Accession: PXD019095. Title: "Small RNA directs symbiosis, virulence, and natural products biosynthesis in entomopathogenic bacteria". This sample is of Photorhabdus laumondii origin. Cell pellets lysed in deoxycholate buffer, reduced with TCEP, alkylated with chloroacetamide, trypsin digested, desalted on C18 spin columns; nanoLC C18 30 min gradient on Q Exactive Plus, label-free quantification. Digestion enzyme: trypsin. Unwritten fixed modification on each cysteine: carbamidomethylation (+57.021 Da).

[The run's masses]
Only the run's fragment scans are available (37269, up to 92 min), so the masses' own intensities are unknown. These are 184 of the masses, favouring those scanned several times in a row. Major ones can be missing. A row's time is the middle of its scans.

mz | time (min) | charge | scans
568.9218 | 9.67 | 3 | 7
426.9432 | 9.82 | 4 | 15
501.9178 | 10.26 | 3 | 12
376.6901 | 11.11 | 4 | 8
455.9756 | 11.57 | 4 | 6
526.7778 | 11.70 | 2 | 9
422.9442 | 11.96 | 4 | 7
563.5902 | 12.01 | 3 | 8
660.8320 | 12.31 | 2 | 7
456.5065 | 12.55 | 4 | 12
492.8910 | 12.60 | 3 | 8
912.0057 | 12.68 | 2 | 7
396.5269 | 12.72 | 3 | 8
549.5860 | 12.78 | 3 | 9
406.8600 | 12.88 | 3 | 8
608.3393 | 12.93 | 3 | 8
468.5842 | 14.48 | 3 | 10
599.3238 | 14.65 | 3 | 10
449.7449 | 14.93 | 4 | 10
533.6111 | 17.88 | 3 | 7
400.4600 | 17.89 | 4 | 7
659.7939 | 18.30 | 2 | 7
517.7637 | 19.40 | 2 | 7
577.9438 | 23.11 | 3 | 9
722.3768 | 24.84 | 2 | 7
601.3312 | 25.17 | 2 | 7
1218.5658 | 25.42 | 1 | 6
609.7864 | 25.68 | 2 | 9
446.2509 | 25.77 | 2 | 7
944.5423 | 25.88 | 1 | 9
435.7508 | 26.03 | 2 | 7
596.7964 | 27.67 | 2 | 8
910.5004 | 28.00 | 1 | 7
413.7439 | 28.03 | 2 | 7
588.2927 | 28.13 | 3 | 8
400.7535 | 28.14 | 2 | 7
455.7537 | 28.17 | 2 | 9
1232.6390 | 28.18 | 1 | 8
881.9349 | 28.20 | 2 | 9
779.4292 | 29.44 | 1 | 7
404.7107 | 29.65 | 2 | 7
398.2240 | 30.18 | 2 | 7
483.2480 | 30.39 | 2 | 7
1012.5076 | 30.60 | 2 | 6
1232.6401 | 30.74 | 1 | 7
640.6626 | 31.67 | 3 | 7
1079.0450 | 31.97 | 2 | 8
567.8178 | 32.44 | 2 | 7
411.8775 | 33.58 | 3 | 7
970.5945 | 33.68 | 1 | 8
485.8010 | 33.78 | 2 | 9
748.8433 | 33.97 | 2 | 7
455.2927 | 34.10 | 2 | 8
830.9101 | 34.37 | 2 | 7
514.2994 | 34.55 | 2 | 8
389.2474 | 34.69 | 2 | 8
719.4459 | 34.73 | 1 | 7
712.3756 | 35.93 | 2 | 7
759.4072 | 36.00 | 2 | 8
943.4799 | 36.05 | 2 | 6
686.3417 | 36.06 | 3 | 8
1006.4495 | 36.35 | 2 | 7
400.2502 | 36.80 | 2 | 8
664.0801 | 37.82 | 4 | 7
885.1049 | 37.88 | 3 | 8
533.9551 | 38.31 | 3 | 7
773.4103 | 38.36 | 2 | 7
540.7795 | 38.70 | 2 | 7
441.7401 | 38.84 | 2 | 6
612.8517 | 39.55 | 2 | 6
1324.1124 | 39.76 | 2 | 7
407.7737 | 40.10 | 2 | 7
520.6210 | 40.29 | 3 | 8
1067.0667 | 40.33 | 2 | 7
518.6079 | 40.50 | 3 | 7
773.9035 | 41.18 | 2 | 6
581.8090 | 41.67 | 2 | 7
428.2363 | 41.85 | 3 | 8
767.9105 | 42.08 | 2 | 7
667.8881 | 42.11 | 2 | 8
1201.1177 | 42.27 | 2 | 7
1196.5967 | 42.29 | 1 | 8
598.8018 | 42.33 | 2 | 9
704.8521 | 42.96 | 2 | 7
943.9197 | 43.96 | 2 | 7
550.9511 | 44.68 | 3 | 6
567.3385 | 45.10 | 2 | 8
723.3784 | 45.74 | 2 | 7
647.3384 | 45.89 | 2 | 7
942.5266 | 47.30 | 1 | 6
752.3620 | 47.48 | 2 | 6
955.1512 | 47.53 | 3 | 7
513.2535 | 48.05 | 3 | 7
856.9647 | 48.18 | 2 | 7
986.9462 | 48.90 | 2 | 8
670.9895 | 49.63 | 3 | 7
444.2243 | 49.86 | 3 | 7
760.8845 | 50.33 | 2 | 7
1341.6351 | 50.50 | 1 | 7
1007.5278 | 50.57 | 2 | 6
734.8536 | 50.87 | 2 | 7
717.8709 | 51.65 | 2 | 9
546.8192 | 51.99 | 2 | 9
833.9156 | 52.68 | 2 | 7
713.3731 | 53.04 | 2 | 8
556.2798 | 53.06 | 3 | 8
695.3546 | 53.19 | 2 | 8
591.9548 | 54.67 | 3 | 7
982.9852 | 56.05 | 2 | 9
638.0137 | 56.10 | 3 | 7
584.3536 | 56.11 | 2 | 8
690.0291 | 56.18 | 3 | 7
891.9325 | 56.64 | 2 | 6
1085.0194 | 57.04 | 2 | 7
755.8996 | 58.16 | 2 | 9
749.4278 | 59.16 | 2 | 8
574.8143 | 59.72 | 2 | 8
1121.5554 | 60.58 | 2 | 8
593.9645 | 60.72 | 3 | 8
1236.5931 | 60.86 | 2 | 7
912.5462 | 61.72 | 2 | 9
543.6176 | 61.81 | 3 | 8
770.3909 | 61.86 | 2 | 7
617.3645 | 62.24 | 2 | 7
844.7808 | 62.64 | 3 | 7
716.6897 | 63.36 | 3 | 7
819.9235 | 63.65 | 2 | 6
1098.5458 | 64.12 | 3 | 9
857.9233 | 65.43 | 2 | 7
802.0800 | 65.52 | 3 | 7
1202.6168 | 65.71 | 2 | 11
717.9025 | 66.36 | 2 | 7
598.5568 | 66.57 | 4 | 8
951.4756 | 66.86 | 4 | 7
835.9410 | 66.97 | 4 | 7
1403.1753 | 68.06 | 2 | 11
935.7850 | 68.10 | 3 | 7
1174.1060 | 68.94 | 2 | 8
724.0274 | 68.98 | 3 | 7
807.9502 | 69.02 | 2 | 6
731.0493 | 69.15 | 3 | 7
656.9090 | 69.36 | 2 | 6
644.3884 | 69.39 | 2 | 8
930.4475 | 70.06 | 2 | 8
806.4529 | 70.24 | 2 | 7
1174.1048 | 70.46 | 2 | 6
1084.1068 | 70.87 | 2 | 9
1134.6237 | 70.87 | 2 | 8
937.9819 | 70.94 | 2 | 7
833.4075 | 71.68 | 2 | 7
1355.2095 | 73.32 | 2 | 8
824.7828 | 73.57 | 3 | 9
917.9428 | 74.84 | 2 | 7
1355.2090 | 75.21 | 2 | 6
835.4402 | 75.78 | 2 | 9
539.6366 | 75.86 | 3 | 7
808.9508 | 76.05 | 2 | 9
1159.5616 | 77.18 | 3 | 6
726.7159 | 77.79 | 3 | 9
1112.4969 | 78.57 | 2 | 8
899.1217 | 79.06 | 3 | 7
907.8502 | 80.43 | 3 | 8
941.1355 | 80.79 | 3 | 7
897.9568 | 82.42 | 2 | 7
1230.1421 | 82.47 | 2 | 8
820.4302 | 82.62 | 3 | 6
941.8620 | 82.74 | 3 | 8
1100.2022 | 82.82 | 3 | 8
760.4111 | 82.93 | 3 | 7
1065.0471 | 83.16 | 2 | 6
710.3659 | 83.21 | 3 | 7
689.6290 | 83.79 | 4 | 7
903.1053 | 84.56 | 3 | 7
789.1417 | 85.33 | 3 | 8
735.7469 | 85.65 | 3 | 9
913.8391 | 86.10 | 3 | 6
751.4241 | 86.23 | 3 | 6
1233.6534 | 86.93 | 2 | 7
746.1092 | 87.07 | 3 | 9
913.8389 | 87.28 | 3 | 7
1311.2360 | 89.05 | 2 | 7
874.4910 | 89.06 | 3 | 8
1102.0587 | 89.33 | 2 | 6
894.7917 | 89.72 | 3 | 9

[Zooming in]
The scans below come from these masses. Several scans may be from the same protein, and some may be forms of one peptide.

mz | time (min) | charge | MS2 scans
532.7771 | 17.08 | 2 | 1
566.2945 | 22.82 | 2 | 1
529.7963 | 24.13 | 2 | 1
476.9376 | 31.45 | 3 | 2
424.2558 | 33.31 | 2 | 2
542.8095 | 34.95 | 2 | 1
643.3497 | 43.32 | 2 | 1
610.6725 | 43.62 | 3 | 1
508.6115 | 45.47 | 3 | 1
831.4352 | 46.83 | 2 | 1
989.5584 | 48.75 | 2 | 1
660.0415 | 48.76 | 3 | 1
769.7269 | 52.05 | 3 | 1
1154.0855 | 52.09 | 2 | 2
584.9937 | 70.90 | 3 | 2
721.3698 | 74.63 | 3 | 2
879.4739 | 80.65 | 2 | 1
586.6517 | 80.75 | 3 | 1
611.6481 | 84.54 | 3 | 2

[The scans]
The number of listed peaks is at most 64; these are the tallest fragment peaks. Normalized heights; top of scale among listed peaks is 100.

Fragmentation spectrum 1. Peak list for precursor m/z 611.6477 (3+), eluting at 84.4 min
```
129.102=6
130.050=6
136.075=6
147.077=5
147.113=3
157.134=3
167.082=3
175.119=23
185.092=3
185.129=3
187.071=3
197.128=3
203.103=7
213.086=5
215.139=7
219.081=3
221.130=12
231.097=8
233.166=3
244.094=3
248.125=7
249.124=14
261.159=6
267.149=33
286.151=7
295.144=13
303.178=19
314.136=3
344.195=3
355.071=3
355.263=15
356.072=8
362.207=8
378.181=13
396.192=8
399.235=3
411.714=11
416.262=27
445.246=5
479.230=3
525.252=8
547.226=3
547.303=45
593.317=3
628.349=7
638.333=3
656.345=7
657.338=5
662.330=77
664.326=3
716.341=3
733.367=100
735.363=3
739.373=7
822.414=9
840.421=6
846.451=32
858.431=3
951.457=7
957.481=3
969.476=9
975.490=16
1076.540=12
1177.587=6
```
Likeliest peptide: FFTFLTTEIADMLQR, probability 0.99
Protein: Photorhabdus luminescens subsp. laumondii TTO1 complete genome segment 14/17 (plu3932, Q7N0F8)
Annotation: 733.37 -> y6 | 662.33 -> y5 | 547.30 -> y4 | 267.15 -> a2 | 846.45 -> y7 | 416.26 -> y3 | 175.12 -> y1 | 303.18 -> y2 | 975.49 -> y8 | 249.12 -> internal FT | 295.14 -> b2 | 378.18 -> b3-H2O | 1076.54 -> y9 | 221.13 -> internal FT-CO | 969.48 -> b8-H2O | 525.25 -> b4-H2O | 231.10 -> internal TE | 362.21 -> internal TFL | 396.19 -> b3 | 286.15 -> y2-NH3 | 628.35 -> a5 | 215.14 -> internal LT | 656.35 -> b5 | 203.10 -> internal TT | 1177.59 -> y10 | 261.16 -> internal FL | 657.34 -> b5 isotope | 213.09 -> internal TE-H2O | 185.13 -> internal IA | 716.34 -> y6-NH3 | 187.07 -> internal AD | 157.13 -> internal IA-CO | 638.33 -> b5-H2O | 957.48 -> y8-H2O | 233.17 -> internal FL-CO | 197.13 -> internal LT-H2O | 185.09 -> internal TT-H2O | 344.20 -> internal TFL-H2O | 399.24 -> y3-NH3

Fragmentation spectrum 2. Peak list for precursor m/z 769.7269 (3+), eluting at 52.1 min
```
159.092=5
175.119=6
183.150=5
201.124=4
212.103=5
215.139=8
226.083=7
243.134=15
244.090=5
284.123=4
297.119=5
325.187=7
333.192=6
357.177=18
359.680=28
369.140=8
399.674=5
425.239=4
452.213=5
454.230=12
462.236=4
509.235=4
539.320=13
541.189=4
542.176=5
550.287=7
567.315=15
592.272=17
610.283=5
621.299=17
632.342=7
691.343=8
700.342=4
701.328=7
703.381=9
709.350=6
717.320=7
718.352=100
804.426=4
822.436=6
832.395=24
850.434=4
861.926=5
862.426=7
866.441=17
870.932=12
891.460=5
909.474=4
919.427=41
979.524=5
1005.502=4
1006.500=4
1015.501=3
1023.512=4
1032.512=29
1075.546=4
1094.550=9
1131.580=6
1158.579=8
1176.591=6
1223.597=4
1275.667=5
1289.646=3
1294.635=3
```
Likeliest peptide: LENPLPEGPAGTVLSNPPYGER, probability 0.99
Protein: Ribosomal RNA large subunit methyltransferase K/L (rlmL, Q7N612)
Annotation: 718.35 -> y6 | 919.43 -> y8 | 1032.51 -> y9 | 359.68 -> y6^2+ | 832.40 -> y7 | 357.18 -> b3 | 621.30 -> y5 | 567.32 -> b5 | 243.13 -> b2 | 539.32 -> a5 | 870.93 -> y17^2+ | 454.23 -> b4 | 1158.58 -> b12-H2O | 215.14 -> a2 | 862.43 -> y17-NH3^2+ | 226.08 -> internal EN-H2O | 550.29 -> b5-NH3 | 325.19 -> internal NPL | 701.33 -> y6-NH3 | 822.44 -> a8 | 175.12 -> y1 | 1131.58 -> y10 | 1176.59 -> b12 | 244.09 -> internal EN | 1275.67 -> b13 | 452.21 -> internal PEGPA | 861.93 -> y17-H2O^2+ | 212.10 -> internal NP | 700.34 -> y6-H2O | 850.43 -> b8 | 284.12 -> internal PEG | 201.12 -> internal TV | 509.24 -> internal PEGPAG | 1075.55 -> b11 | 1289.65 -> y12

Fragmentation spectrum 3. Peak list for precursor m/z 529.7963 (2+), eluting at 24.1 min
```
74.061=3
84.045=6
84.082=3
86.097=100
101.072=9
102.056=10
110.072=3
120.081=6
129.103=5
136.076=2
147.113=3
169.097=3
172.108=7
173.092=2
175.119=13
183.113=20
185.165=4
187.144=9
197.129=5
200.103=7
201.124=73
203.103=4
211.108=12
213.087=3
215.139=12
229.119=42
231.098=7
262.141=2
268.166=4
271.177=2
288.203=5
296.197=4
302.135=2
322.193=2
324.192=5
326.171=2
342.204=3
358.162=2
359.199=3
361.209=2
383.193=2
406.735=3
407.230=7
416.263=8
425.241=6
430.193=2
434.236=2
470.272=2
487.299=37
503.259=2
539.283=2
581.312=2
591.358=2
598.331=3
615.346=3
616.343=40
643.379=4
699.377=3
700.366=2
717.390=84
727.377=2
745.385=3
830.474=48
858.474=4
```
Likeliest peptide: EVITEAQIR, probability 0.99
Protein: Ribosomal RNA large subunit methyltransferase K/L (rlmL, Q7N612)
Annotation: 86.10 -> L/I immonium | 717.39 -> y6 | 201.12 -> a2 | 830.47 -> y7 | 229.12 -> b2 | 616.34 -> y5 | 487.30 -> y4 | 175.12 -> y1 | 211.11 -> b2-H2O | 215.14 -> internal IT | 102.06 -> a1 | 187.14 -> internal IT-CO | 101.07 -> Q immonium | 416.26 -> y3 | 407.23 -> y7-NH3^2+ | 172.11 -> internal AQ-CO | 200.10 -> internal AQ | 231.10 -> internal TE | 84.05 -> E-H2O immonium | 425.24 -> b4-H2O | 288.20 -> y2 | 197.13 -> internal IT-H2O | 324.19 -> b3-H2O | 203.10 -> internal TE-CO | 74.06 -> T immonium | 699.38 -> y6-H2O | 406.74 -> y7-H2O^2+ | 213.09 -> internal TE-H2O | 359.20 -> y6^2+ | 342.20 -> b3 | 598.33 -> y5-H2O | 271.18 -> y2-NH3 | 470.27 -> y4-NH3 | 700.37 -> y6-NH3 | 302.14 -> internal TEA | 430.19 -> internal TEAQ

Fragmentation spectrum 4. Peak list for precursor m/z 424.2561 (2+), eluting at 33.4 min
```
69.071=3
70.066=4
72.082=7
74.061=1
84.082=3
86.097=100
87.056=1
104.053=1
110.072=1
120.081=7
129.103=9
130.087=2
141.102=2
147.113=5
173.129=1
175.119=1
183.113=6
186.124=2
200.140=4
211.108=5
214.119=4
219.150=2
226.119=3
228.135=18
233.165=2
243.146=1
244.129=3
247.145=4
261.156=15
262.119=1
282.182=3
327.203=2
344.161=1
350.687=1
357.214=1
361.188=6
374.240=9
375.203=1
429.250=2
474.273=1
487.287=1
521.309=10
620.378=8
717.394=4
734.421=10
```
Likeliest peptide: INVFLNK, probability 0.99
Protein: Ribosomal RNA large subunit methyltransferase K/L (rlmL, Q7N612)
Annotation: 86.10 -> L/I immonium | 228.14 -> b2 | 261.16 -> y2 | 521.31 -> y4 | 734.42 -> y6 | 129.10 -> y1-H2O | 374.24 -> y3 | 620.38 -> y5 | 120.08 -> F immonium | 72.08 -> V immonium | 361.19 -> internal NVF | 147.11 -> y1 | 211.11 -> b2-NH3 | 717.39 -> y6-NH3 | 247.15 -> internal VF | 214.12 -> internal NV | 200.14 -> a2 | 84.08 -> K-NH3 immonium | 244.13 -> y2-NH3 | 186.12 -> internal NV-CO | 130.09 -> y1-NH3 | 327.20 -> b3 | 219.15 -> internal VF-CO | 87.06 -> N immonium | 474.27 -> b4 | 243.15 -> y2-H2O | 375.20 -> internal FLN | 357.21 -> y3-NH3

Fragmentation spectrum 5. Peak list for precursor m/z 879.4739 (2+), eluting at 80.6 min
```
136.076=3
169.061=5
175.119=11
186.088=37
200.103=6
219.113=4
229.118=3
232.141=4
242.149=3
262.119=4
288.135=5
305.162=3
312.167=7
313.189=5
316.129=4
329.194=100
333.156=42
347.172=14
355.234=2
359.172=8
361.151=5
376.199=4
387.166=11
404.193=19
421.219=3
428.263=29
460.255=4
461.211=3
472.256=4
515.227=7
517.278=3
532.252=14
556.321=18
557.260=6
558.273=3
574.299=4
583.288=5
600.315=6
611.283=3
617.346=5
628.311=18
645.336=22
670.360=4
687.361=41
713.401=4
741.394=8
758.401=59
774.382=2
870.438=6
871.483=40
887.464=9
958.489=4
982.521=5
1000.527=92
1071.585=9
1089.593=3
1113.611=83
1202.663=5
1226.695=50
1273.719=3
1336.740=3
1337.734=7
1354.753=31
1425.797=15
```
Likeliest peptide: ANFAQLIELAMQVPGR, probability 0.99
Protein: Photorhabdus luminescens subsp. laumondii TTO1 complete genome segment 14/17 (plu3932, Q7N0F8)
Annotation: 329.19 -> y3 | 1113.61 -> y10 | 1226.70 -> y11 | 333.16 -> b3 | 687.36 -> y6 | 871.48 -> y8 | 186.09 -> b2 | 1354.75 -> y12 | 428.26 -> y4 | 645.34 -> b6 | 404.19 -> b4 | 556.32 -> y5 | 628.31 -> b6-NH3 | 1425.80 -> y13 | 532.25 -> b5 | 347.17 -> internal FAQ | 387.17 -> b4-NH3 | 175.12 -> y1 | 887.46 -> b8 | 1071.59 -> b10 | 741.39 -> b7-NH3 | 359.17 -> internal MQV | 312.17 -> y3-NH3 | 515.23 -> b5-NH3 | 1337.73 -> y12-NH3 | 200.10 -> internal AQ | 169.06 -> b2-NH3 | 617.35 -> a6 | 313.19 -> internal AQL | 219.11 -> internal FA | 262.12 -> internal NF | 232.14 -> y2 | 460.26 -> internal FAQL | 316.13 -> b3-NH3 | 713.40 -> y13^2+ | 376.20 -> a4 | 461.21 -> internal NFAQ | 242.15 -> internal QL | 1336.74 -> y12-H2O | 305.16 -> a3 | 355.23 -> internal QLI

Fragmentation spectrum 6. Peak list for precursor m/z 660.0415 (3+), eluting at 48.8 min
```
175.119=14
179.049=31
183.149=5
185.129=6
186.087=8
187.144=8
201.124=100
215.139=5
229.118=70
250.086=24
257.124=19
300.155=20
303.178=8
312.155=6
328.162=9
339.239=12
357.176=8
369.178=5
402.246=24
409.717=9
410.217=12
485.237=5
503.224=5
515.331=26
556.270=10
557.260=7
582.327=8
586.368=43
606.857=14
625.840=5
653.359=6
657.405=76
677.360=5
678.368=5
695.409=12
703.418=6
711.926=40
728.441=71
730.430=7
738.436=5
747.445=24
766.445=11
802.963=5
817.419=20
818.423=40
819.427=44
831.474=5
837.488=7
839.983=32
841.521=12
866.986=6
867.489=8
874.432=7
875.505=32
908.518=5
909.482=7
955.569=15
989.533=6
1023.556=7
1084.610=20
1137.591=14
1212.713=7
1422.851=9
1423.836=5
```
Likeliest peptide: DLAGQAPLKENLAAAIVQR, probability 0.99
Protein: Ribosomal RNA large subunit methyltransferase K/L (rlmL, Q7N612)
Annotation: 201.12 -> a2 | 657.41 -> y6 | 728.44 -> y7 | 229.12 -> b2 | 586.37 -> y5 | 711.93 -> y13^2+ | 839.98 -> y16^2+ | 875.51 -> y17^2+ | 515.33 -> y4 | 402.25 -> y3 | 747.45 -> y14^2+ | 1084.61 -> y10 | 300.16 -> b3 | 257.12 -> internal AGQ | 955.57 -> y9 | 606.86 -> y11^2+ | 175.12 -> y1 | 1137.59 -> b11 | 841.52 -> y8 | 339.24 -> internal PLK | 695.41 -> internal PLKENL | 556.27 -> b6 | 328.16 -> internal AGQA | 1422.85 -> y13 | 582.33 -> internal PLKEN | 357.18 -> b4 | 303.18 -> y2 | 186.09 -> internal GQ | 867.49 -> y17-NH3^2+ isotope | 1023.56 -> b10 | 1212.71 -> y11 | 703.42 -> y13-NH3^2+ | 185.13 -> internal LA | 866.99 -> y17-NH3^2+ | 738.44 -> y14-H2O^2+ | 485.24 -> b5 | 802.96 -> y15-NH3^2+ | 831.47 -> y16-NH3^2+ | 625.84 -> b12^2+ | 1423.84 -> y13 isotope

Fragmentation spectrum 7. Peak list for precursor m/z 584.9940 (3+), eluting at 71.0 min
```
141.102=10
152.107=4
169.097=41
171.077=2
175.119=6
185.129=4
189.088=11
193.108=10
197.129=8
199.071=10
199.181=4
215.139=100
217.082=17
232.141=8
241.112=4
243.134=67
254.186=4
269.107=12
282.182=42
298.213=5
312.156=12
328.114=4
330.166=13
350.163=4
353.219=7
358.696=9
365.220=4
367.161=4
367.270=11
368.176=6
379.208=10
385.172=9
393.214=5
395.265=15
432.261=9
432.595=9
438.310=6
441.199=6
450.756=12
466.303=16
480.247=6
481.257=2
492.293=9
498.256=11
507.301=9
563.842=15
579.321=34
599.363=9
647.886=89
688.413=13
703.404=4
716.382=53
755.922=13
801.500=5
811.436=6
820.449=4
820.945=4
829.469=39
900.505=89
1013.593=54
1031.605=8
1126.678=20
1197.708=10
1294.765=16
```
Likeliest peptide: LESEPALIALHSLFGR, probability 0.99
Protein: Ribosomal RNA large subunit methyltransferase K/L (rlmL, Q7N612)
Annotation: 215.14 -> a2 | 647.89 -> y12^2+ | 900.51 -> y8 | 243.13 -> b2 | 1013.59 -> y9 | 716.38 -> y6 | 282.18 -> internal PAL | 169.10 -> internal PA | 829.47 -> y7 | 579.32 -> y5 | 1126.68 -> y10 | 217.08 -> internal ES | 1294.77 -> y12 | 466.30 -> internal PALIA | 395.27 -> internal PALI | 563.84 -> y10^2+ | 755.92 -> y14^2+ | 330.17 -> b3 | 312.16 -> b3-H2O | 450.76 -> y8^2+ | 189.09 -> internal ES-CO | 199.07 -> internal ES-H2O | 1197.71 -> y11 | 141.10 -> internal PA-CO | 379.21 -> y3 | 358.70 -> y6^2+ | 507.30 -> y9^2+ | 599.36 -> y11^2+ | 385.17 -> internal SEPA | 492.29 -> y4 | 232.14 -> y2 | 441.20 -> b4-H2O | 175.12 -> y1 | 298.21 -> internal ALI | 703.40 -> y13-H2O^2+ | 820.95 -> y15^2+ isotope | 185.13 -> internal AL | 820.45 -> y15^2+

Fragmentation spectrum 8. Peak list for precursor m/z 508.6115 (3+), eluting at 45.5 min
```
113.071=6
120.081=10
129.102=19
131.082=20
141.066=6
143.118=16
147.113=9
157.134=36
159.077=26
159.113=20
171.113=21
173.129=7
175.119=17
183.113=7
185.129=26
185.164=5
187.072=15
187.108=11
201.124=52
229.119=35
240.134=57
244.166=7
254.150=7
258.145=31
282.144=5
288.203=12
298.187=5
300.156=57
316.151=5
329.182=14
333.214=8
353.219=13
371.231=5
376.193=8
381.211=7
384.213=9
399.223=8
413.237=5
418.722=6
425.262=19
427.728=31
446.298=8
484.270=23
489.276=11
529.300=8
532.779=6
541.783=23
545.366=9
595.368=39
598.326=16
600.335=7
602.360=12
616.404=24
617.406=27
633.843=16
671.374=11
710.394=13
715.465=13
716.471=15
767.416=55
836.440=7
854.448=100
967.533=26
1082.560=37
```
Likeliest peptide: ASVALDLSGDGLHIR, probability 0.99
Protein: Ribosomal RNA large subunit methyltransferase K/L (rlmL, Q7N612)
Annotation: 854.45 -> y8 | 240.13 -> b3-H2O | 767.42 -> y7 | 201.12 -> internal LS | 595.37 -> y5 | 1082.56 -> y10 | 157.13 -> internal AL-CO | 229.12 -> internal LD | 258.15 -> b3 | 427.73 -> y8^2+ | 159.08 -> b2 | 185.13 -> internal AL | 967.53 -> y9 | 541.78 -> y10^2+ | 484.27 -> y9^2+ | 171.11 -> internal VA | 159.11 -> internal SV-CO | 131.08 -> a2 | 425.26 -> y3 | 175.12 -> y1 | 598.33 -> y11^2+ | 633.84 -> y12^2+ | 143.12 -> internal VA-CO | 329.18 -> b4 | 710.39 -> y6 | 288.20 -> y2 | 187.11 -> internal SV | 384.21 -> y7^2+ | 173.13 -> internal LS-CO | 183.11 -> internal LS-H2O | 836.44 -> y8-H2O | 532.78 -> y10-H2O^2+ | 141.07 -> b2-H2O | 418.72 -> y8-H2O^2+ | 316.15 -> internal DLS | 298.19 -> y5^2+ | 413.24 -> internal ALDL | 371.23 -> internal SVAL
Likely also present: EGLVAVISVK, 2+, precursor 507.81. Ions: 147.11 -> y1 | 187.07 -> b2 | 300.16 -> b3 | 333.21 -> y3 | 399.22 -> b4 | 446.30 -> y4 | 545.37 -> y5 | 616.40 -> y6 | 715.47 -> y7

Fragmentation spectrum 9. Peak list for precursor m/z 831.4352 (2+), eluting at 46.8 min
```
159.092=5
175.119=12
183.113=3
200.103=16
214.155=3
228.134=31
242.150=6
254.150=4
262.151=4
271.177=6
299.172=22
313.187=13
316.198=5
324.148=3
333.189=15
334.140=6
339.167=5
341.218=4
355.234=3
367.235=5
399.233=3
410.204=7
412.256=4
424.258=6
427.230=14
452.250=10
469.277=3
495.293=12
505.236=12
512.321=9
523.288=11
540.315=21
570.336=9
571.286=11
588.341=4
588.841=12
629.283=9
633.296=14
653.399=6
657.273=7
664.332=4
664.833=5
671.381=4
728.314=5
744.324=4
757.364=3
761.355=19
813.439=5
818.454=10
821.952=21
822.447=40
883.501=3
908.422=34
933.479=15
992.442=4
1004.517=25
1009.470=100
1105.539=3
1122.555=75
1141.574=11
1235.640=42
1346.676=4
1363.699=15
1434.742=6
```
Likeliest peptide: AGVAQLITFQQGDASR, probability 0.99
Protein: Ribosomal RNA large subunit methyltransferase K/L (rlmL, Q7N612)
Annotation: 1009.47 -> y9 | 1122.56 -> y10 | 1235.64 -> y11 | 908.42 -> y8 | 228.13 -> b3 | 299.17 -> b4 | 540.32 -> b6 | 761.36 -> y7 | 200.10 -> internal AQ | 333.19 -> y3 | 1363.70 -> y12 | 427.23 -> b5 | 633.30 -> y6 | 313.19 -> internal AQL | 505.24 -> y5 | 175.12 -> y1 | 523.29 -> b6-NH3 | 512.32 -> a6 | 410.20 -> b5-NH3 | 271.18 -> a4 | 242.15 -> internal QL | 1434.74 -> y13 | 653.40 -> b7 | 992.44 -> y9-NH3 | 1346.68 -> y12-NH3 | 412.26 -> internal VAQL | 744.32 -> y7-NH3 | 262.15 -> y2 | 883.50 -> b9-H2O | 355.23 -> internal QLI | 399.23 -> a5 | 214.16 -> internal QL-CO
Likely also present: FGEWHADFTPLNAR, 2+, precursor 830.90. Ions: 334.14 -> b3 | 570.34 -> y5 | 657.27 -> b5 | 671.38 -> y6 | 728.31 -> b6 | 818.45 -> y7 | 933.48 -> y8 | 1004.52 -> y9 | 1141.57 -> y10

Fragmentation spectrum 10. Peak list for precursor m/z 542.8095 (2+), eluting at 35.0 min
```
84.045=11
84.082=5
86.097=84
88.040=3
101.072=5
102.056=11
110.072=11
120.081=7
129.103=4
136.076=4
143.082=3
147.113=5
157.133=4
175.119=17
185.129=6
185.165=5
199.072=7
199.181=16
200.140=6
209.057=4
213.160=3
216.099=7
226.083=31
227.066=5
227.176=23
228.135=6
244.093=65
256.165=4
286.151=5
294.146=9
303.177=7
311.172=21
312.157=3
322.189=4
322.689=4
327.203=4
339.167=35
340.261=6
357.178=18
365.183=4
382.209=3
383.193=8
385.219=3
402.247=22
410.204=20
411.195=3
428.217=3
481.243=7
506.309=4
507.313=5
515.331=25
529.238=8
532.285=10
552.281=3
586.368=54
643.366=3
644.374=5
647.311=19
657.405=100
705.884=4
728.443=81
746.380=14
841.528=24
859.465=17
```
Relative to scan 6, this peptide measures about 893.50 Da lighter. Shared peaks include that scan's y1, y2, y3, y4, y5, y6, y7 and y8. Shifted by that mass: that scan's b11 to 244.09 (b2 here).
Likeliest peptide: ENLAAAIVQR, probability 0.99
Protein: Ribosomal RNA large subunit methyltransferase K/L (rlmL, Q7N612)
Annotation: 657.41 -> y6 | 86.10 -> L/I immonium | 728.44 -> y7 | 244.09 -> b2 | 586.37 -> y5 | 339.17 -> b3-H2O | 226.08 -> b2-H2O | 515.33 -> y4 | 841.53 -> y8 | 402.25 -> y3 | 410.20 -> b4-H2O | 357.18 -> b3 | 175.12 -> y1 | 84.05 -> E-H2O immonium | 102.06 -> a1 | 303.18 -> y2 | 216.10 -> a2 | 481.24 -> b5-H2O | 228.14 -> internal NL | 185.13 -> internal LA | 200.14 -> internal NL-CO | 185.17 -> internal IV-CO | 101.07 -> Q immonium | 286.15 -> y2-NH3 | 227.07 -> b2-NH3 | 256.17 -> internal LAA | 327.20 -> internal LAAA | 157.13 -> internal LA-CO | 143.08 -> internal AA | 385.22 -> y3-NH3 | 552.28 -> b6-H2O | 213.16 -> internal IV | 428.22 -> b4
Likely also present: ILLVDGGGSVR, 2+, precursor 543.32. Ions: 227.18 -> b2 | 340.26 -> b3 | 532.29 -> y6 | 647.31 -> y7 | 746.38 -> y8 | 859.47 -> y9

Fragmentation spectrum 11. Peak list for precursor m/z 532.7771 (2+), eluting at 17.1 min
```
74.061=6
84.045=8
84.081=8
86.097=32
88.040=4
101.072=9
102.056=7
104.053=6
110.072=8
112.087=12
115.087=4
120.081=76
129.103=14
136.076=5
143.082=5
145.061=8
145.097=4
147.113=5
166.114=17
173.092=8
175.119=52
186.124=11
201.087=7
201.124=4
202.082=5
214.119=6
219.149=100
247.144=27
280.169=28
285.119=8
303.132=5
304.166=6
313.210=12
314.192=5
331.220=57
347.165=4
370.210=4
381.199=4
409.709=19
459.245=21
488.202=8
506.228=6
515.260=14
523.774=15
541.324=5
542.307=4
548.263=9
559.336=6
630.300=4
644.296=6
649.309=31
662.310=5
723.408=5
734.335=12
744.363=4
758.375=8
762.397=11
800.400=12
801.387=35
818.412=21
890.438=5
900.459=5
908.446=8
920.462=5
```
Likeliest peptide: FVGSDIDRR, probability 0.99
Protein: Ribosomal RNA large subunit methyltransferase K/L (rlmL, Q7N612)
Annotation: 219.15 -> a2 | 120.08 -> F immonium | 331.22 -> y2 | 175.12 -> y1 | 801.39 -> y7-NH3 | 86.10 -> L/I immonium | 280.17 -> y4^2+ | 247.14 -> b2 | 459.25 -> y8^2+ | 818.41 -> y7 | 409.71 -> y7^2+ | 523.77 -> precursor-H2O^2+ | 112.09 -> R-NH3 immonium | 734.34 -> b7 | 313.21 -> y2-H2O | 800.40 -> y7-H2O | 145.06 -> internal GS | 559.34 -> y4 | 506.23 -> b5 | 304.17 -> b3 | 900.46 -> y8-NH3 | 541.32 -> y4-H2O | 314.19 -> y2-NH3 | 890.44 -> b8 | 744.36 -> y6-NH3 | 381.20 -> y6^2+ | 88.04 -> D immonium | 542.31 -> y4-NH3

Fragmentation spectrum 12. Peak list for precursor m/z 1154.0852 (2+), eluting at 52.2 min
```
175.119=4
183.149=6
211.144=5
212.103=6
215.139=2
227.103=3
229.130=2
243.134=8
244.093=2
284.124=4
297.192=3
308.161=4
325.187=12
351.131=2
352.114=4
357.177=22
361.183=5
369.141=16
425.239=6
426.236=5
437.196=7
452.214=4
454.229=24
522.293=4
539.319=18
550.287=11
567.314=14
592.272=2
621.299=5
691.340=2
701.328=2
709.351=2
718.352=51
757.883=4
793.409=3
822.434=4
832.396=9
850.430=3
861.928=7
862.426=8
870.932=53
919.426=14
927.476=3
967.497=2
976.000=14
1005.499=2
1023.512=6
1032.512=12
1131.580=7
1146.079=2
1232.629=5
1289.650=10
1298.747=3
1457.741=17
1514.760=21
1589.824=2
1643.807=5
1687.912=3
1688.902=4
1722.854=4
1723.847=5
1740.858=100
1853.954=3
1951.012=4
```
The same neutral mass as scan 2, in a different charge state and at about the same time. The peaks in common include scan 2's y5, y6, y7, y8, y9, y10, y12 and y17^2+.
Likeliest peptide: LENPLPEGPAGTVLSNPPYGER, probability 0.99
Protein: Ribosomal RNA large subunit methyltransferase K/L (rlmL, Q7N612)
Annotation: 1740.86 -> y17 | 870.93 -> y17^2+ | 718.35 -> y6 | 454.23 -> b4 | 357.18 -> b3 | 1514.76 -> y15 | 539.32 -> a5 | 1457.74 -> y14 | 919.43 -> y8 | 976.00 -> y19^2+ | 567.31 -> b5 | 1032.51 -> y9 | 325.19 -> internal NPL | 550.29 -> b5-NH3 | 1289.65 -> y12 | 832.40 -> y7 | 243.13 -> b2 | 862.43 -> y17-NH3^2+ | 1131.58 -> y10 | 861.93 -> y17-H2O^2+ | 183.15 -> internal PL-CO | 212.10 -> internal NP | 621.30 -> y5 | 426.24 -> a4 | 1723.85 -> y17-H2O isotope | 1643.81 -> y16 | 361.18 -> y3 | 1232.63 -> y11 | 211.14 -> internal PL | 175.12 -> y1 | 284.12 -> internal PEG | 822.43 -> a8 | 1722.85 -> y17-H2O | 757.88 -> y15^2+ | 452.21 -> internal PEGPA | 927.48 -> y18^2+ | 850.43 -> b8 | 227.10 -> internal PE | 793.41 -> b7 | 1853.95 -> y18 | 215.14 -> a2 | 701.33 -> y6-NH3 | 1589.82 -> b16 | 244.09 -> internal EN

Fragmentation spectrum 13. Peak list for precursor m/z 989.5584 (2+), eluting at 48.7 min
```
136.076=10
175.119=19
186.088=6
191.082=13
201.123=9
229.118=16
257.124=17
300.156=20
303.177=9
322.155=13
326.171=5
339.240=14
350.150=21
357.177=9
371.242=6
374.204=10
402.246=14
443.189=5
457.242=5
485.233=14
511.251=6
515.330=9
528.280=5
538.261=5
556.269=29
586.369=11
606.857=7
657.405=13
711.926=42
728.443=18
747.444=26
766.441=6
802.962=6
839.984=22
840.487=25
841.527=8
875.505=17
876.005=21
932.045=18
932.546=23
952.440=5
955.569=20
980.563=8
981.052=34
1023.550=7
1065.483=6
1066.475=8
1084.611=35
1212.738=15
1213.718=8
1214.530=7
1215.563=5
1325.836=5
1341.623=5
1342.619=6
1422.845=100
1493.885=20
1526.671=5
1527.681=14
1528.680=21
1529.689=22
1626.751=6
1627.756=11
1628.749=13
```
Same neutral mass as scan 6, at another charge and at about the same time. Recurring here: that scan's y9, y10, y11^2+, y13, y13^2+, y14^2+, y16^2+ and y17^2+.
Likeliest peptide: DLAGQAPLKENLAAAIVQR, probability 0.99
Protein: Ribosomal RNA large subunit methyltransferase K/L (rlmL, Q7N612)
Annotation: 1422.85 -> y13 | 711.93 -> y13^2+ | 1084.61 -> y10 | 981.05 -> precursor-NH3^2+ | 556.27 -> b6 | 747.44 -> y14^2+ | 840.49 -> y16^2+ isotope | 932.55 -> y18^2+ isotope | 839.98 -> y16^2+ | 876.01 -> y17^2+ isotope | 955.57 -> y9 | 1493.89 -> y14 | 300.16 -> b3 | 175.12 -> y1 | 728.44 -> y7 | 932.05 -> y18^2+ | 257.12 -> internal AGQ | 875.51 -> y17^2+ | 229.12 -> b2 | 485.23 -> b5 | 402.25 -> y3 | 339.24 -> internal PLK | 657.41 -> y6 | 586.37 -> y5 | 357.18 -> b4 | 201.12 -> a2 | 515.33 -> y4 | 303.18 -> y2 | 841.53 -> y8 | 606.86 -> y11^2+ | 1023.55 -> b10 | 802.96 -> y15-NH3^2+ | 186.09 -> internal GQ | 538.26 -> b6-H2O | 528.28 -> a6 | 457.24 -> a5

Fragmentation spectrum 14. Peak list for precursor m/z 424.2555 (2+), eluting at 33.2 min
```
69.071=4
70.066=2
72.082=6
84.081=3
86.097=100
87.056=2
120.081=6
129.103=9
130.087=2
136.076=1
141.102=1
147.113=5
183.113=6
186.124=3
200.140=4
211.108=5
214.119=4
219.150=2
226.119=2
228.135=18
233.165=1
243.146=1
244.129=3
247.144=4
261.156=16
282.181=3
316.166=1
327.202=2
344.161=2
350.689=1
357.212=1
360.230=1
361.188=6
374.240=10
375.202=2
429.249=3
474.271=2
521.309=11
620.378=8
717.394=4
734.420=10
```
The same precursor as scan 4 and at about the same time. Shared peaks include scan 4's b3, b4, y1, y2, y3, y4, y5 and y6.
Likeliest peptide: INVFLNK, probability 0.99
Protein: Ribosomal RNA large subunit methyltransferase K/L (rlmL, Q7N612)
Annotation: 86.10 -> L/I immonium | 228.14 -> b2 | 261.16 -> y2 | 521.31 -> y4 | 374.24 -> y3 | 734.42 -> y6 | 129.10 -> y1-H2O | 620.38 -> y5 | 120.08 -> F immonium | 72.08 -> V immonium | 361.19 -> internal NVF | 147.11 -> y1 | 211.11 -> b2-NH3 | 247.14 -> internal VF | 214.12 -> internal NV | 200.14 -> a2 | 717.39 -> y6-NH3 | 244.13 -> y2-NH3 | 84.08 -> K-NH3 immonium | 186.12 -> internal NV-CO | 130.09 -> y1-NH3 | 219.15 -> internal VF-CO | 474.27 -> b4 | 327.20 -> b3 | 87.06 -> N immonium | 375.20 -> internal FLN | 243.15 -> y2-H2O | 357.21 -> y3-NH3 | 360.23 -> internal VFL

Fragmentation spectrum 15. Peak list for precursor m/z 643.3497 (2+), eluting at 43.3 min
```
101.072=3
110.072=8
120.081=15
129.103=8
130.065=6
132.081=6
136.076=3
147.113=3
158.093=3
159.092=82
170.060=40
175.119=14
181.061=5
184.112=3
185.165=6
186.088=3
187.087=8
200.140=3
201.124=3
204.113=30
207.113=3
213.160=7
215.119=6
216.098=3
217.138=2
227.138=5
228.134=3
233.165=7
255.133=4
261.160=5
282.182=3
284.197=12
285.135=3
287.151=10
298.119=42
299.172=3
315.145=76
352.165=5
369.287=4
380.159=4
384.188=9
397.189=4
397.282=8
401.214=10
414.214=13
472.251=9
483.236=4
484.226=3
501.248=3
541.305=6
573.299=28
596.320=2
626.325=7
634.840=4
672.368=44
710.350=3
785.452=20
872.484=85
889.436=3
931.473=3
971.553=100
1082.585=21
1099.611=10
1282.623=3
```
Likeliest peptide: WQVSIVTAPER, probability 0.99
Protein: Photorhabdus luminescens subsp. laumondii TTO1 complete genome segment 14/17 (plu3932, Q7N0F8)
Annotation: 971.55 -> y9 | 872.48 -> y8 | 159.09 -> W immonium | 315.15 -> b2 | 672.37 -> y6 | 298.12 -> b2-NH3 | 573.30 -> y5 | 1082.59 -> y10-NH3 | 785.45 -> y7 | 175.12 -> y1 | 414.21 -> b3 | 401.21 -> y3 | 1099.61 -> y10 | 287.15 -> y5^2+ | 472.25 -> y4 | 384.19 -> y3-NH3 | 213.16 -> internal IV | 185.17 -> internal IV-CO | 541.31 -> y10-H2O^2+ | 483.24 -> b4-H2O | 397.19 -> b3-NH3 | 634.84 -> precursor-NH3^2+ | 228.13 -> internal QV | 200.14 -> internal QV-CO | 158.09 -> y1-NH3 | 101.07 -> Q immonium | 201.12 -> internal SI | 501.25 -> b4 | 596.32 -> b5-H2O

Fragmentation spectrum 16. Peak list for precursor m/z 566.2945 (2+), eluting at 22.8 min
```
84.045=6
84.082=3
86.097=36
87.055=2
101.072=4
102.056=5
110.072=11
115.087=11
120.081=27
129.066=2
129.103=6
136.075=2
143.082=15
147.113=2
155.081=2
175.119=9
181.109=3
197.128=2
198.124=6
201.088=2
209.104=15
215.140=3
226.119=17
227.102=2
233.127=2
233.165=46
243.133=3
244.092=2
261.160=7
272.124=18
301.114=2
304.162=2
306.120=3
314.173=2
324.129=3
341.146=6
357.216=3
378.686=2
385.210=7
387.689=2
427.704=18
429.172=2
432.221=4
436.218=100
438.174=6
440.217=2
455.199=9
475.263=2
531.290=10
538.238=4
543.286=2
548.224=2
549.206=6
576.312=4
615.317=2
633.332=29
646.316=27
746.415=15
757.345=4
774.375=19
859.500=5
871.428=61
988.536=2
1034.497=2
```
Likeliest peptide: FIPQDVQER, probability 0.99
Protein: Photorhabdus luminescens subsp. laumondii TTO1 complete genome segment 14/17 (plu3932, Q7N0F8)
Annotation: 436.22 -> y7^2+ | 871.43 -> y7 | 233.17 -> a2 | 86.10 -> L/I immonium | 646.32 -> y5 | 120.08 -> F immonium | 774.38 -> y6 | 427.70 -> y7-NH3^2+ | 226.12 -> internal PQ | 531.29 -> y4 | 175.12 -> y1 | 261.16 -> b2 | 84.05 -> E-H2O immonium | 341.15 -> internal PQD | 198.12 -> internal PQ-CO | 102.06 -> E immonium | 101.07 -> Q immonium | 757.35 -> y6-NH3 | 432.22 -> y3 | 244.09 -> internal QD | 378.69 -> y6-H2O^2+ | 304.16 -> y2 | 440.22 -> internal PQDV | 387.69 -> y6^2+
Likely also present: AAELLGTTQAR, 2+, precursor 565.81. Ions: 143.08 -> b2 | 272.12 -> b3 | 385.21 -> b4 | 475.26 -> y4 | 576.31 -> y5 | 633.33 -> y6 | 746.42 -> y7 | 859.50 -> y8 | 988.54 -> y9

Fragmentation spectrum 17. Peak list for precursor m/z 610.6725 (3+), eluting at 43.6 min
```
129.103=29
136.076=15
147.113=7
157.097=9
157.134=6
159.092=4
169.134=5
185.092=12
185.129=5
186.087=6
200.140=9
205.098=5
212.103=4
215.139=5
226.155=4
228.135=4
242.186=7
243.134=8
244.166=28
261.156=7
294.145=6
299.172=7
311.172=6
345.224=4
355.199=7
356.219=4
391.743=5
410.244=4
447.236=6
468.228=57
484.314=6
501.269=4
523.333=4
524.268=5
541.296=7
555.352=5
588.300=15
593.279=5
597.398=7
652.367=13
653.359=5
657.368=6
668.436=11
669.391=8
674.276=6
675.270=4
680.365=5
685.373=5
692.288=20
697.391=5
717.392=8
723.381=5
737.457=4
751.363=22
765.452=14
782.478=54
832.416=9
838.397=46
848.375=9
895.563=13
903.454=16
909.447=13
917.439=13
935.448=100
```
Likeliest peptide: IKIEIANIPSYSQEPK, probability 0.99
Protein: Photorhabdus luminescens subsp. laumondii TTO1 complete genome segment 14/17 (plu3932, Q7N0F8)
Annotation: 935.45 -> y8 | 468.23 -> y8^2+ | 782.48 -> b7 | 838.40 -> y7 | 129.10 -> y1-H2O | 244.17 -> y2 | 751.36 -> y6 | 692.29 -> internal PSYSQE | 136.08 -> Y immonium | 588.30 -> y5 | 765.45 -> b7-NH3 | 917.44 -> y8-H2O | 895.56 -> b8 | 185.09 -> internal PS | 668.44 -> b6 | 157.10 -> internal PS-CO | 200.14 -> internal NI-CO | 243.13 -> internal IE | 147.11 -> y1 | 597.40 -> b5 | 242.19 -> b2 | 299.17 -> internal IAN | 355.20 -> y3-H2O | 484.31 -> b4 | 157.13 -> internal IA-CO | 186.09 -> internal AN | 185.13 -> internal IA | 391.74 -> b7^2+ | 169.13 -> b3-H2O^2+ | 215.14 -> internal IE-CO | 228.14 -> internal NI | 501.27 -> y4 | 356.22 -> internal IEI | 226.16 -> y2-H2O

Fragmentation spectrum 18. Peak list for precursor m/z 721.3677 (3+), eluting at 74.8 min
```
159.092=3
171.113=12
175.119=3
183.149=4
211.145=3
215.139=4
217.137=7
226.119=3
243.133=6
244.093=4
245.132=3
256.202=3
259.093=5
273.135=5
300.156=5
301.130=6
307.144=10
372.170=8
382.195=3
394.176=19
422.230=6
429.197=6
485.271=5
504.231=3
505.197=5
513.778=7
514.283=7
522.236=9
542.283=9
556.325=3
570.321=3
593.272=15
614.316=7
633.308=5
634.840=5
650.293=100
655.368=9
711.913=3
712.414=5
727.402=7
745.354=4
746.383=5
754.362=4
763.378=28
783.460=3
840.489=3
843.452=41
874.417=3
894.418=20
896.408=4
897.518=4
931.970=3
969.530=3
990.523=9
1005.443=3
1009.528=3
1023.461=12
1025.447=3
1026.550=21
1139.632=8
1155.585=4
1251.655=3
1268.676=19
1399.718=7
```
Likeliest peptide: GLEELLKNELEMLGAQSCK, probability 0.99
Protein: Ribosomal RNA large subunit methyltransferase K/L (rlmL, Q7N612)
Annotation: 650.29 -> y6 | 763.38 -> y7 | 1026.55 -> b9 | 894.42 -> y8 | 394.18 -> y3 | 1268.68 -> b11 | 593.27 -> y5 | 1023.46 -> y9 | 171.11 -> b2 | 307.14 -> y2 | 522.24 -> y4 | 655.37 -> b6 | 542.28 -> b5 | 1139.63 -> b10 | 217.14 -> internal ML-CO | 514.28 -> a5 | 513.78 -> b9^2+ | 1399.72 -> b12 | 429.20 -> b4 | 243.13 -> internal LE | 300.16 -> b3 | 485.27 -> internal LKNE | 259.09 -> internal EE | 634.84 -> b11^2+ | 754.36 -> y13^2+ | 215.14 -> internal LE-CO | 244.09 -> internal NE | 504.23 -> y4-H2O | 1251.66 -> b11-NH3 | 245.13 -> internal ML | 931.97 -> y16^2+ | 570.32 -> b10^2+ | 382.20 -> y7^2+ | 1005.44 -> y9-H2O | 783.46 -> b7 | 1009.53 -> b9-NH3
Likely also present: NWAVQAGFANLFPLQACVR, 3+, precursor 721.37. Ions: 175.12 -> y1 | 301.13 -> b2 | 372.17 -> b3 | 633.31 -> y5 | 843.45 -> y7 | 874.42 -> b8 | 990.52 -> y8

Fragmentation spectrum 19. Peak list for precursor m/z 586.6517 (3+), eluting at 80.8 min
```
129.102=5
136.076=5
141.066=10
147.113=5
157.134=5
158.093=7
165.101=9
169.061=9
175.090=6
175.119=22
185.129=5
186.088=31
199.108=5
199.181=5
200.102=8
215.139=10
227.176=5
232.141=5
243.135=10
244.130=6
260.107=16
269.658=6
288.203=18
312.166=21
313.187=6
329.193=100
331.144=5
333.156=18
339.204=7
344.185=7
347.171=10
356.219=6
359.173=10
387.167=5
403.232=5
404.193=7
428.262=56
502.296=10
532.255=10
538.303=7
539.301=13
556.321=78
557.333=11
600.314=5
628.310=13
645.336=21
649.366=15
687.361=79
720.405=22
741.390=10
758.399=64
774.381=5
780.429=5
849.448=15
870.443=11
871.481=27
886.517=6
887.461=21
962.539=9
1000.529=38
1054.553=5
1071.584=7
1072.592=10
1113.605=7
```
The same neutral mass as scan 5, at another charge and at about the same time. Shared peaks include scan 5's y1, y2, y3, y4, y5, y6, y8 and y10.
Likeliest peptide: ANFAQLIELAMQVPGR, probability 0.99
Protein: Photorhabdus luminescens subsp. laumondii TTO1 complete genome segment 14/17 (plu3932, Q7N0F8)
Annotation: 329.19 -> y3 | 687.36 -> y6 | 556.32 -> y5 | 428.26 -> y4 | 186.09 -> b2 | 871.48 -> y8 | 175.12 -> y1 | 645.34 -> b6 | 312.17 -> y3-NH3 | 887.46 -> b8 | 333.16 -> b3 | 260.11 -> internal MQ | 628.31 -> b6-NH3 | 870.44 -> b8-NH3 | 557.33 -> y5 isotope | 215.14 -> internal IE-CO | 532.26 -> b5 | 741.39 -> b7-NH3 | 243.14 -> internal IE | 347.17 -> internal FAQ | 359.17 -> internal MQV | 165.10 -> y3^2+ | 169.06 -> b2-NH3 | 200.10 -> internal AQ | 344.19 -> y6^2+ | 404.19 -> b4 | 1113.61 -> y10 | 1071.58 -> b10 | 158.09 -> a2 | 313.19 -> internal AQL | 356.22 -> internal LIE | 227.18 -> internal LI | 232.14 -> y2 | 157.13 -> internal LA-CO | 185.13 -> internal LA | 199.18 -> internal LI-CO | 387.17 -> b4-NH3 | 331.14 -> internal AMQ | 1054.55 -> b10-NH3
Likely also present: AATILAEQLEAFVDLR, 3+, precursor 587.32. Ions: 244.13 -> b3 | 288.20 -> y2 | 403.23 -> y3 | 502.30 -> y4 | 649.37 -> y5 | 720.41 -> y6 | 849.45 -> y7 | 962.54 -> y8

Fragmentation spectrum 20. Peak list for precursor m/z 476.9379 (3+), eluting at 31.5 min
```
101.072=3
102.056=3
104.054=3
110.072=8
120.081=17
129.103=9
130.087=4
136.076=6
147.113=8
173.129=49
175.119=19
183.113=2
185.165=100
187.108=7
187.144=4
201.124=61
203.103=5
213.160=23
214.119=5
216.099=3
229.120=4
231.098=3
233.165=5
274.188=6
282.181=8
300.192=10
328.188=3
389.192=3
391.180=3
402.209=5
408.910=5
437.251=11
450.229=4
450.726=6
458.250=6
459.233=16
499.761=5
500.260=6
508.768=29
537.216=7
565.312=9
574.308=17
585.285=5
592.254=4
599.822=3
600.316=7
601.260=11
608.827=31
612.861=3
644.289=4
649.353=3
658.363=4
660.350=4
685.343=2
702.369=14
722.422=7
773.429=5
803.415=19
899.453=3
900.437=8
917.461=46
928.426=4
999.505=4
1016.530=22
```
Likeliest peptide: LVSLVNTQHYVR, probability 0.99
Protein: Photorhabdus luminescens subsp. laumondii TTO1 complete genome segment 14/17 (plu3932, Q7N0F8)
Annotation: 185.17 -> a2 | 201.12 -> internal SL | 173.13 -> internal SL-CO | 917.46 -> y7 | 608.83 -> y10^2+ | 508.77 -> y8^2+ | 213.16 -> b2 | 1016.53 -> y8 | 803.42 -> y6 | 175.12 -> y1 | 574.31 -> y4 | 459.23 -> y7^2+ | 702.37 -> y5 | 437.25 -> y3 | 300.19 -> b3 | 565.31 -> y9^2+ | 110.07 -> H immonium | 900.44 -> y7-NH3 | 282.18 -> b3-H2O | 187.11 -> internal VS | 600.32 -> y10-NH3^2+ | 500.26 -> y8-NH3^2+ | 274.19 -> y2 | 136.08 -> Y immonium | 402.21 -> y6^2+ | 214.12 -> internal VN | 499.76 -> y8-H2O^2+ | 999.51 -> y8-NH3 | 658.36 -> y11^2+ | 450.23 -> y7-H2O^2+ | 101.07 -> Q immonium | 899.45 -> y7-H2O | 216.10 -> internal NT | 649.35 -> y11-H2O^2+ | 599.82 -> y10-H2O^2+ | 685.34 -> y5-NH3 | 183.11 -> internal SL-H2O

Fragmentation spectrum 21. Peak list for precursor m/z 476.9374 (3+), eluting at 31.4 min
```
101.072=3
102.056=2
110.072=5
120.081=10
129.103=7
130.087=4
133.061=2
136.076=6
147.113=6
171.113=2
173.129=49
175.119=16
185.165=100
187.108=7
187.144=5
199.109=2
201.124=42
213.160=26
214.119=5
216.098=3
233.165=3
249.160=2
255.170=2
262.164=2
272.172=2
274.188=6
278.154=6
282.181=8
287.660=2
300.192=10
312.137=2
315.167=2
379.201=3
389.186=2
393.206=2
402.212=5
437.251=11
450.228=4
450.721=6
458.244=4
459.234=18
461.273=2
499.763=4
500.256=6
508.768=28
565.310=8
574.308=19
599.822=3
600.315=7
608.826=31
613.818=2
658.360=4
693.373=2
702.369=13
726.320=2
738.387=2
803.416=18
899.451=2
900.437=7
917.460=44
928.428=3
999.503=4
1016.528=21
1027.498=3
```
The same precursor as scan 20 and at about the same time. The peaks in common include that scan's y6^2+, y7, y7^2+, y8, y8^2+, y9^2+, y10^2+ and y11^2+.
Likeliest peptide: LVSLVNTQHYVR, probability 0.99
Protein: Photorhabdus luminescens subsp. laumondii TTO1 complete genome segment 14/17 (plu3932, Q7N0F8)
Annotation: 185.17 -> a2 | 173.13 -> internal SL-CO | 917.46 -> y7 | 201.12 -> internal SL | 608.83 -> y10^2+ | 508.77 -> y8^2+ | 213.16 -> b2 | 1016.53 -> y8 | 574.31 -> y4 | 803.42 -> y6 | 459.23 -> y7^2+ | 175.12 -> y1 | 702.37 -> y5 | 437.25 -> y3 | 300.19 -> b3 | 282.18 -> b3-H2O | 565.31 -> y9^2+ | 600.32 -> y10-NH3^2+ | 900.44 -> y7-NH3 | 187.11 -> internal VS | 274.19 -> y2 | 450.72 -> y7-NH3^2+ | 500.26 -> y8-NH3^2+ | 136.08 -> Y immonium | 214.12 -> internal VN | 110.07 -> H immonium | 402.21 -> y6^2+ | 999.50 -> y8-NH3 | 658.36 -> y11^2+ | 499.76 -> y8-H2O^2+ | 450.23 -> y7-H2O^2+ | 599.82 -> y10-H2O^2+ | 216.10 -> internal NT | 101.07 -> Q immonium | 899.45 -> y7-H2O | 315.17 -> internal VNT | 393.21 -> y6-H2O^2+ | 287.66 -> y4^2+

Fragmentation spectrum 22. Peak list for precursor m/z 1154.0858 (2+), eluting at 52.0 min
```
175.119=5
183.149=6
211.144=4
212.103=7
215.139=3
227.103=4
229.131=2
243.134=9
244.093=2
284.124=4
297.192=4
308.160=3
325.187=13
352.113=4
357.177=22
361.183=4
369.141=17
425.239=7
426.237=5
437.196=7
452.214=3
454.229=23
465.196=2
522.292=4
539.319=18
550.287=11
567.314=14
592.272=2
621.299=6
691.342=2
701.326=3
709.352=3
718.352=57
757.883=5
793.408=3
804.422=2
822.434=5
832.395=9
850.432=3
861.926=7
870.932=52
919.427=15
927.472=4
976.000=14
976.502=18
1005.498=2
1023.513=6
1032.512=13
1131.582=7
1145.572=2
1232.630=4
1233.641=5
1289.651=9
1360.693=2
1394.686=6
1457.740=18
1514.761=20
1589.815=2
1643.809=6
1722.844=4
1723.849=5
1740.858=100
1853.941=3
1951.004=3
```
Same precursor as scan 12 and at about the same time. Recurring here: scan 12's y15, y15^2+, y16, y17, y17^2+, y18, y18^2+ and y19^2+.
Likeliest peptide: LENPLPEGPAGTVLSNPPYGER, probability 0.99
Protein: Ribosomal RNA large subunit methyltransferase K/L (rlmL, Q7N612)
Annotation: 1740.86 -> y17 | 718.35 -> y6 | 870.93 -> y17^2+ | 454.23 -> b4 | 357.18 -> b3 | 1514.76 -> y15 | 1457.74 -> y14 | 539.32 -> a5 | 976.50 -> y19^2+ isotope | 919.43 -> y8 | 976.00 -> y19^2+ | 567.31 -> b5 | 325.19 -> internal NPL | 1032.51 -> y9 | 550.29 -> b5-NH3 | 1289.65 -> y12 | 832.40 -> y7 | 243.13 -> b2 | 861.93 -> y17-H2O^2+ | 212.10 -> internal NP | 1131.58 -> y10 | 183.15 -> internal PL-CO | 621.30 -> y5 | 1643.81 -> y16 | 426.24 -> a4 | 175.12 -> y1 | 822.43 -> a8 | 1233.64 -> y11 isotope | 757.88 -> y15^2+ | 1723.85 -> y17-H2O isotope | 211.14 -> internal PL | 361.18 -> y3 | 284.12 -> internal PEG | 1232.63 -> y11 | 227.10 -> internal PE | 927.47 -> y18^2+ | 1722.84 -> y17-H2O | 1853.94 -> y18 | 850.43 -> b8 | 1951.00 -> y19 | 452.21 -> internal PEGPA | 215.14 -> a2 | 793.41 -> b7 | 701.33 -> y6-NH3 | 244.09 -> internal EN | 1589.82 -> b16 | 1145.57 -> precursor-NH3^2+ | 1360.69 -> y13

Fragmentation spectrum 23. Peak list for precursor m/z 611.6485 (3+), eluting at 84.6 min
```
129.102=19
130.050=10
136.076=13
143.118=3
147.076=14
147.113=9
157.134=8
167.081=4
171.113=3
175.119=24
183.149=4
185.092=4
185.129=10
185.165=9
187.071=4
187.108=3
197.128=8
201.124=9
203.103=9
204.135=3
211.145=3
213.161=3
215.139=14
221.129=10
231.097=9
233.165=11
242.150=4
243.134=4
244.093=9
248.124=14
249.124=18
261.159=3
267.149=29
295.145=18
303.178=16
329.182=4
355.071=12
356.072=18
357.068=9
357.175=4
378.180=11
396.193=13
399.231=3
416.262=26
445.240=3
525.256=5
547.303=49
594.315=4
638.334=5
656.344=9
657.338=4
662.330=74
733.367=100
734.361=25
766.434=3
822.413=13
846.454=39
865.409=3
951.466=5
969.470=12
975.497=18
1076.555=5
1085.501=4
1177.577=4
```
The same precursor as scan 1 and at about the same time. Recurring here: scan 1's y1, y2, y3, y4, y5, y6, y7 and y8.
Likeliest peptide: FFTFLTTEIADMLQR, probability 0.99
Protein: Photorhabdus luminescens subsp. laumondii TTO1 complete genome segment 14/17 (plu3932, Q7N0F8)
Annotation: 733.37 -> y6 | 662.33 -> y5 | 547.30 -> y4 | 846.45 -> y7 | 267.15 -> a2 | 416.26 -> y3 | 734.36 -> y6 isotope | 175.12 -> y1 | 975.50 -> y8 | 249.12 -> internal FT | 295.15 -> b2 | 303.18 -> y2 | 215.14 -> internal LT | 396.19 -> b3 | 969.47 -> b8-H2O | 233.17 -> internal FL-CO | 378.18 -> b3-H2O | 221.13 -> internal FT-CO | 185.13 -> internal IA | 203.10 -> internal TT | 231.10 -> internal TE | 656.34 -> b5 | 157.13 -> internal IA-CO | 197.13 -> internal LT-H2O | 525.26 -> b4-H2O | 638.33 -> b5-H2O | 242.15 -> internal LQ | 657.34 -> b5 isotope | 243.13 -> internal EI | 185.09 -> internal TT-H2O | 187.07 -> internal AD | 261.16 -> internal FL | 399.23 -> y3-NH3

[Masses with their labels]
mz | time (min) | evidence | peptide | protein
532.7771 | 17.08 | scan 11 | FVGSDIDRR | rlmL
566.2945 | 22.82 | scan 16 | FIPQDVQER | Photorhabdus luminescens subsp. laumondii TTO1 complete genome segment 14/17 (Q7N0F8)
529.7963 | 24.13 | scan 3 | EVITEAQIR | rlmL
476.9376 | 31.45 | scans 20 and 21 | LVSLVNTQHYVR | Photorhabdus luminescens subsp. laumondii TTO1 complete genome segment 14/17 (Q7N0F8)
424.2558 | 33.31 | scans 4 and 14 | INVFLNK | rlmL
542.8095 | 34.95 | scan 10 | ENLAAAIVQR | rlmL
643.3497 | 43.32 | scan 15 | WQVSIVTAPER | Photorhabdus luminescens subsp. laumondii TTO1 complete genome segment 14/17 (Q7N0F8)
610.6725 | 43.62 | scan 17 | IKIEIANIPSYSQEPK | Photorhabdus luminescens subsp. laumondii TTO1 complete genome segment 14/17 (Q7N0F8)
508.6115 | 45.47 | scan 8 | ASVALDLSGDGLHIR | rlmL
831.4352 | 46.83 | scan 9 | AGVAQLITFQQGDASR | rlmL
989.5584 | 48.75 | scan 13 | DLAGQAPLKENLAAAIVQR | rlmL
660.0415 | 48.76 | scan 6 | DLAGQAPLKENLAAAIVQR | rlmL
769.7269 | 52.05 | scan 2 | LENPLPEGPAGTVLSNPPYGER | rlmL
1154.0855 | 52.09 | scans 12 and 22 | LENPLPEGPAGTVLSNPPYGER | rlmL
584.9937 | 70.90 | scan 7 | LESEPALIALHSLFGR | rlmL
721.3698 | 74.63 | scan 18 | GLEELLKNELEMLGAQSCK | rlmL
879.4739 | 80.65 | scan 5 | ANFAQLIELAMQVPGR | Photorhabdus luminescens subsp. laumondii TTO1 complete genome segment 14/17 (Q7N0F8)
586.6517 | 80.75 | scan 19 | ANFAQLIELAMQVPGR | Photorhabdus luminescens subsp. laumondii TTO1 complete genome segment 14/17 (Q7N0F8)
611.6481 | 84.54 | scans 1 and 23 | FFTFLTTEIADMLQR | Photorhabdus luminescens subsp. laumondii TTO1 complete genome segment 14/17 (Q7N0F8)

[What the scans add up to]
- Scans 1, 5, 15, 16, 17, 19, 20, 21 and 23: 6 peptides of Photorhabdus luminescens subsp. laumondii TTO1 complete genome segment 14/17 (plu3932, Q7N0F8). These scans cover residues 5-20, 124-134, 142-157, 188-199, 260-268 and 275-289 of its 306 residues.
- Scans 2, 3, 4, 6, 7, 8, 9, 10, 11, 12, 13, 14, 18 and 22: 10 peptides of Ribosomal RNA large subunit methyltransferase K/L (rlmL, Q7N612). These scans cover residues 11-29, 139-145, 148-162, 166-184, 238-246, 258-266 and 278-331 of its 705 residues.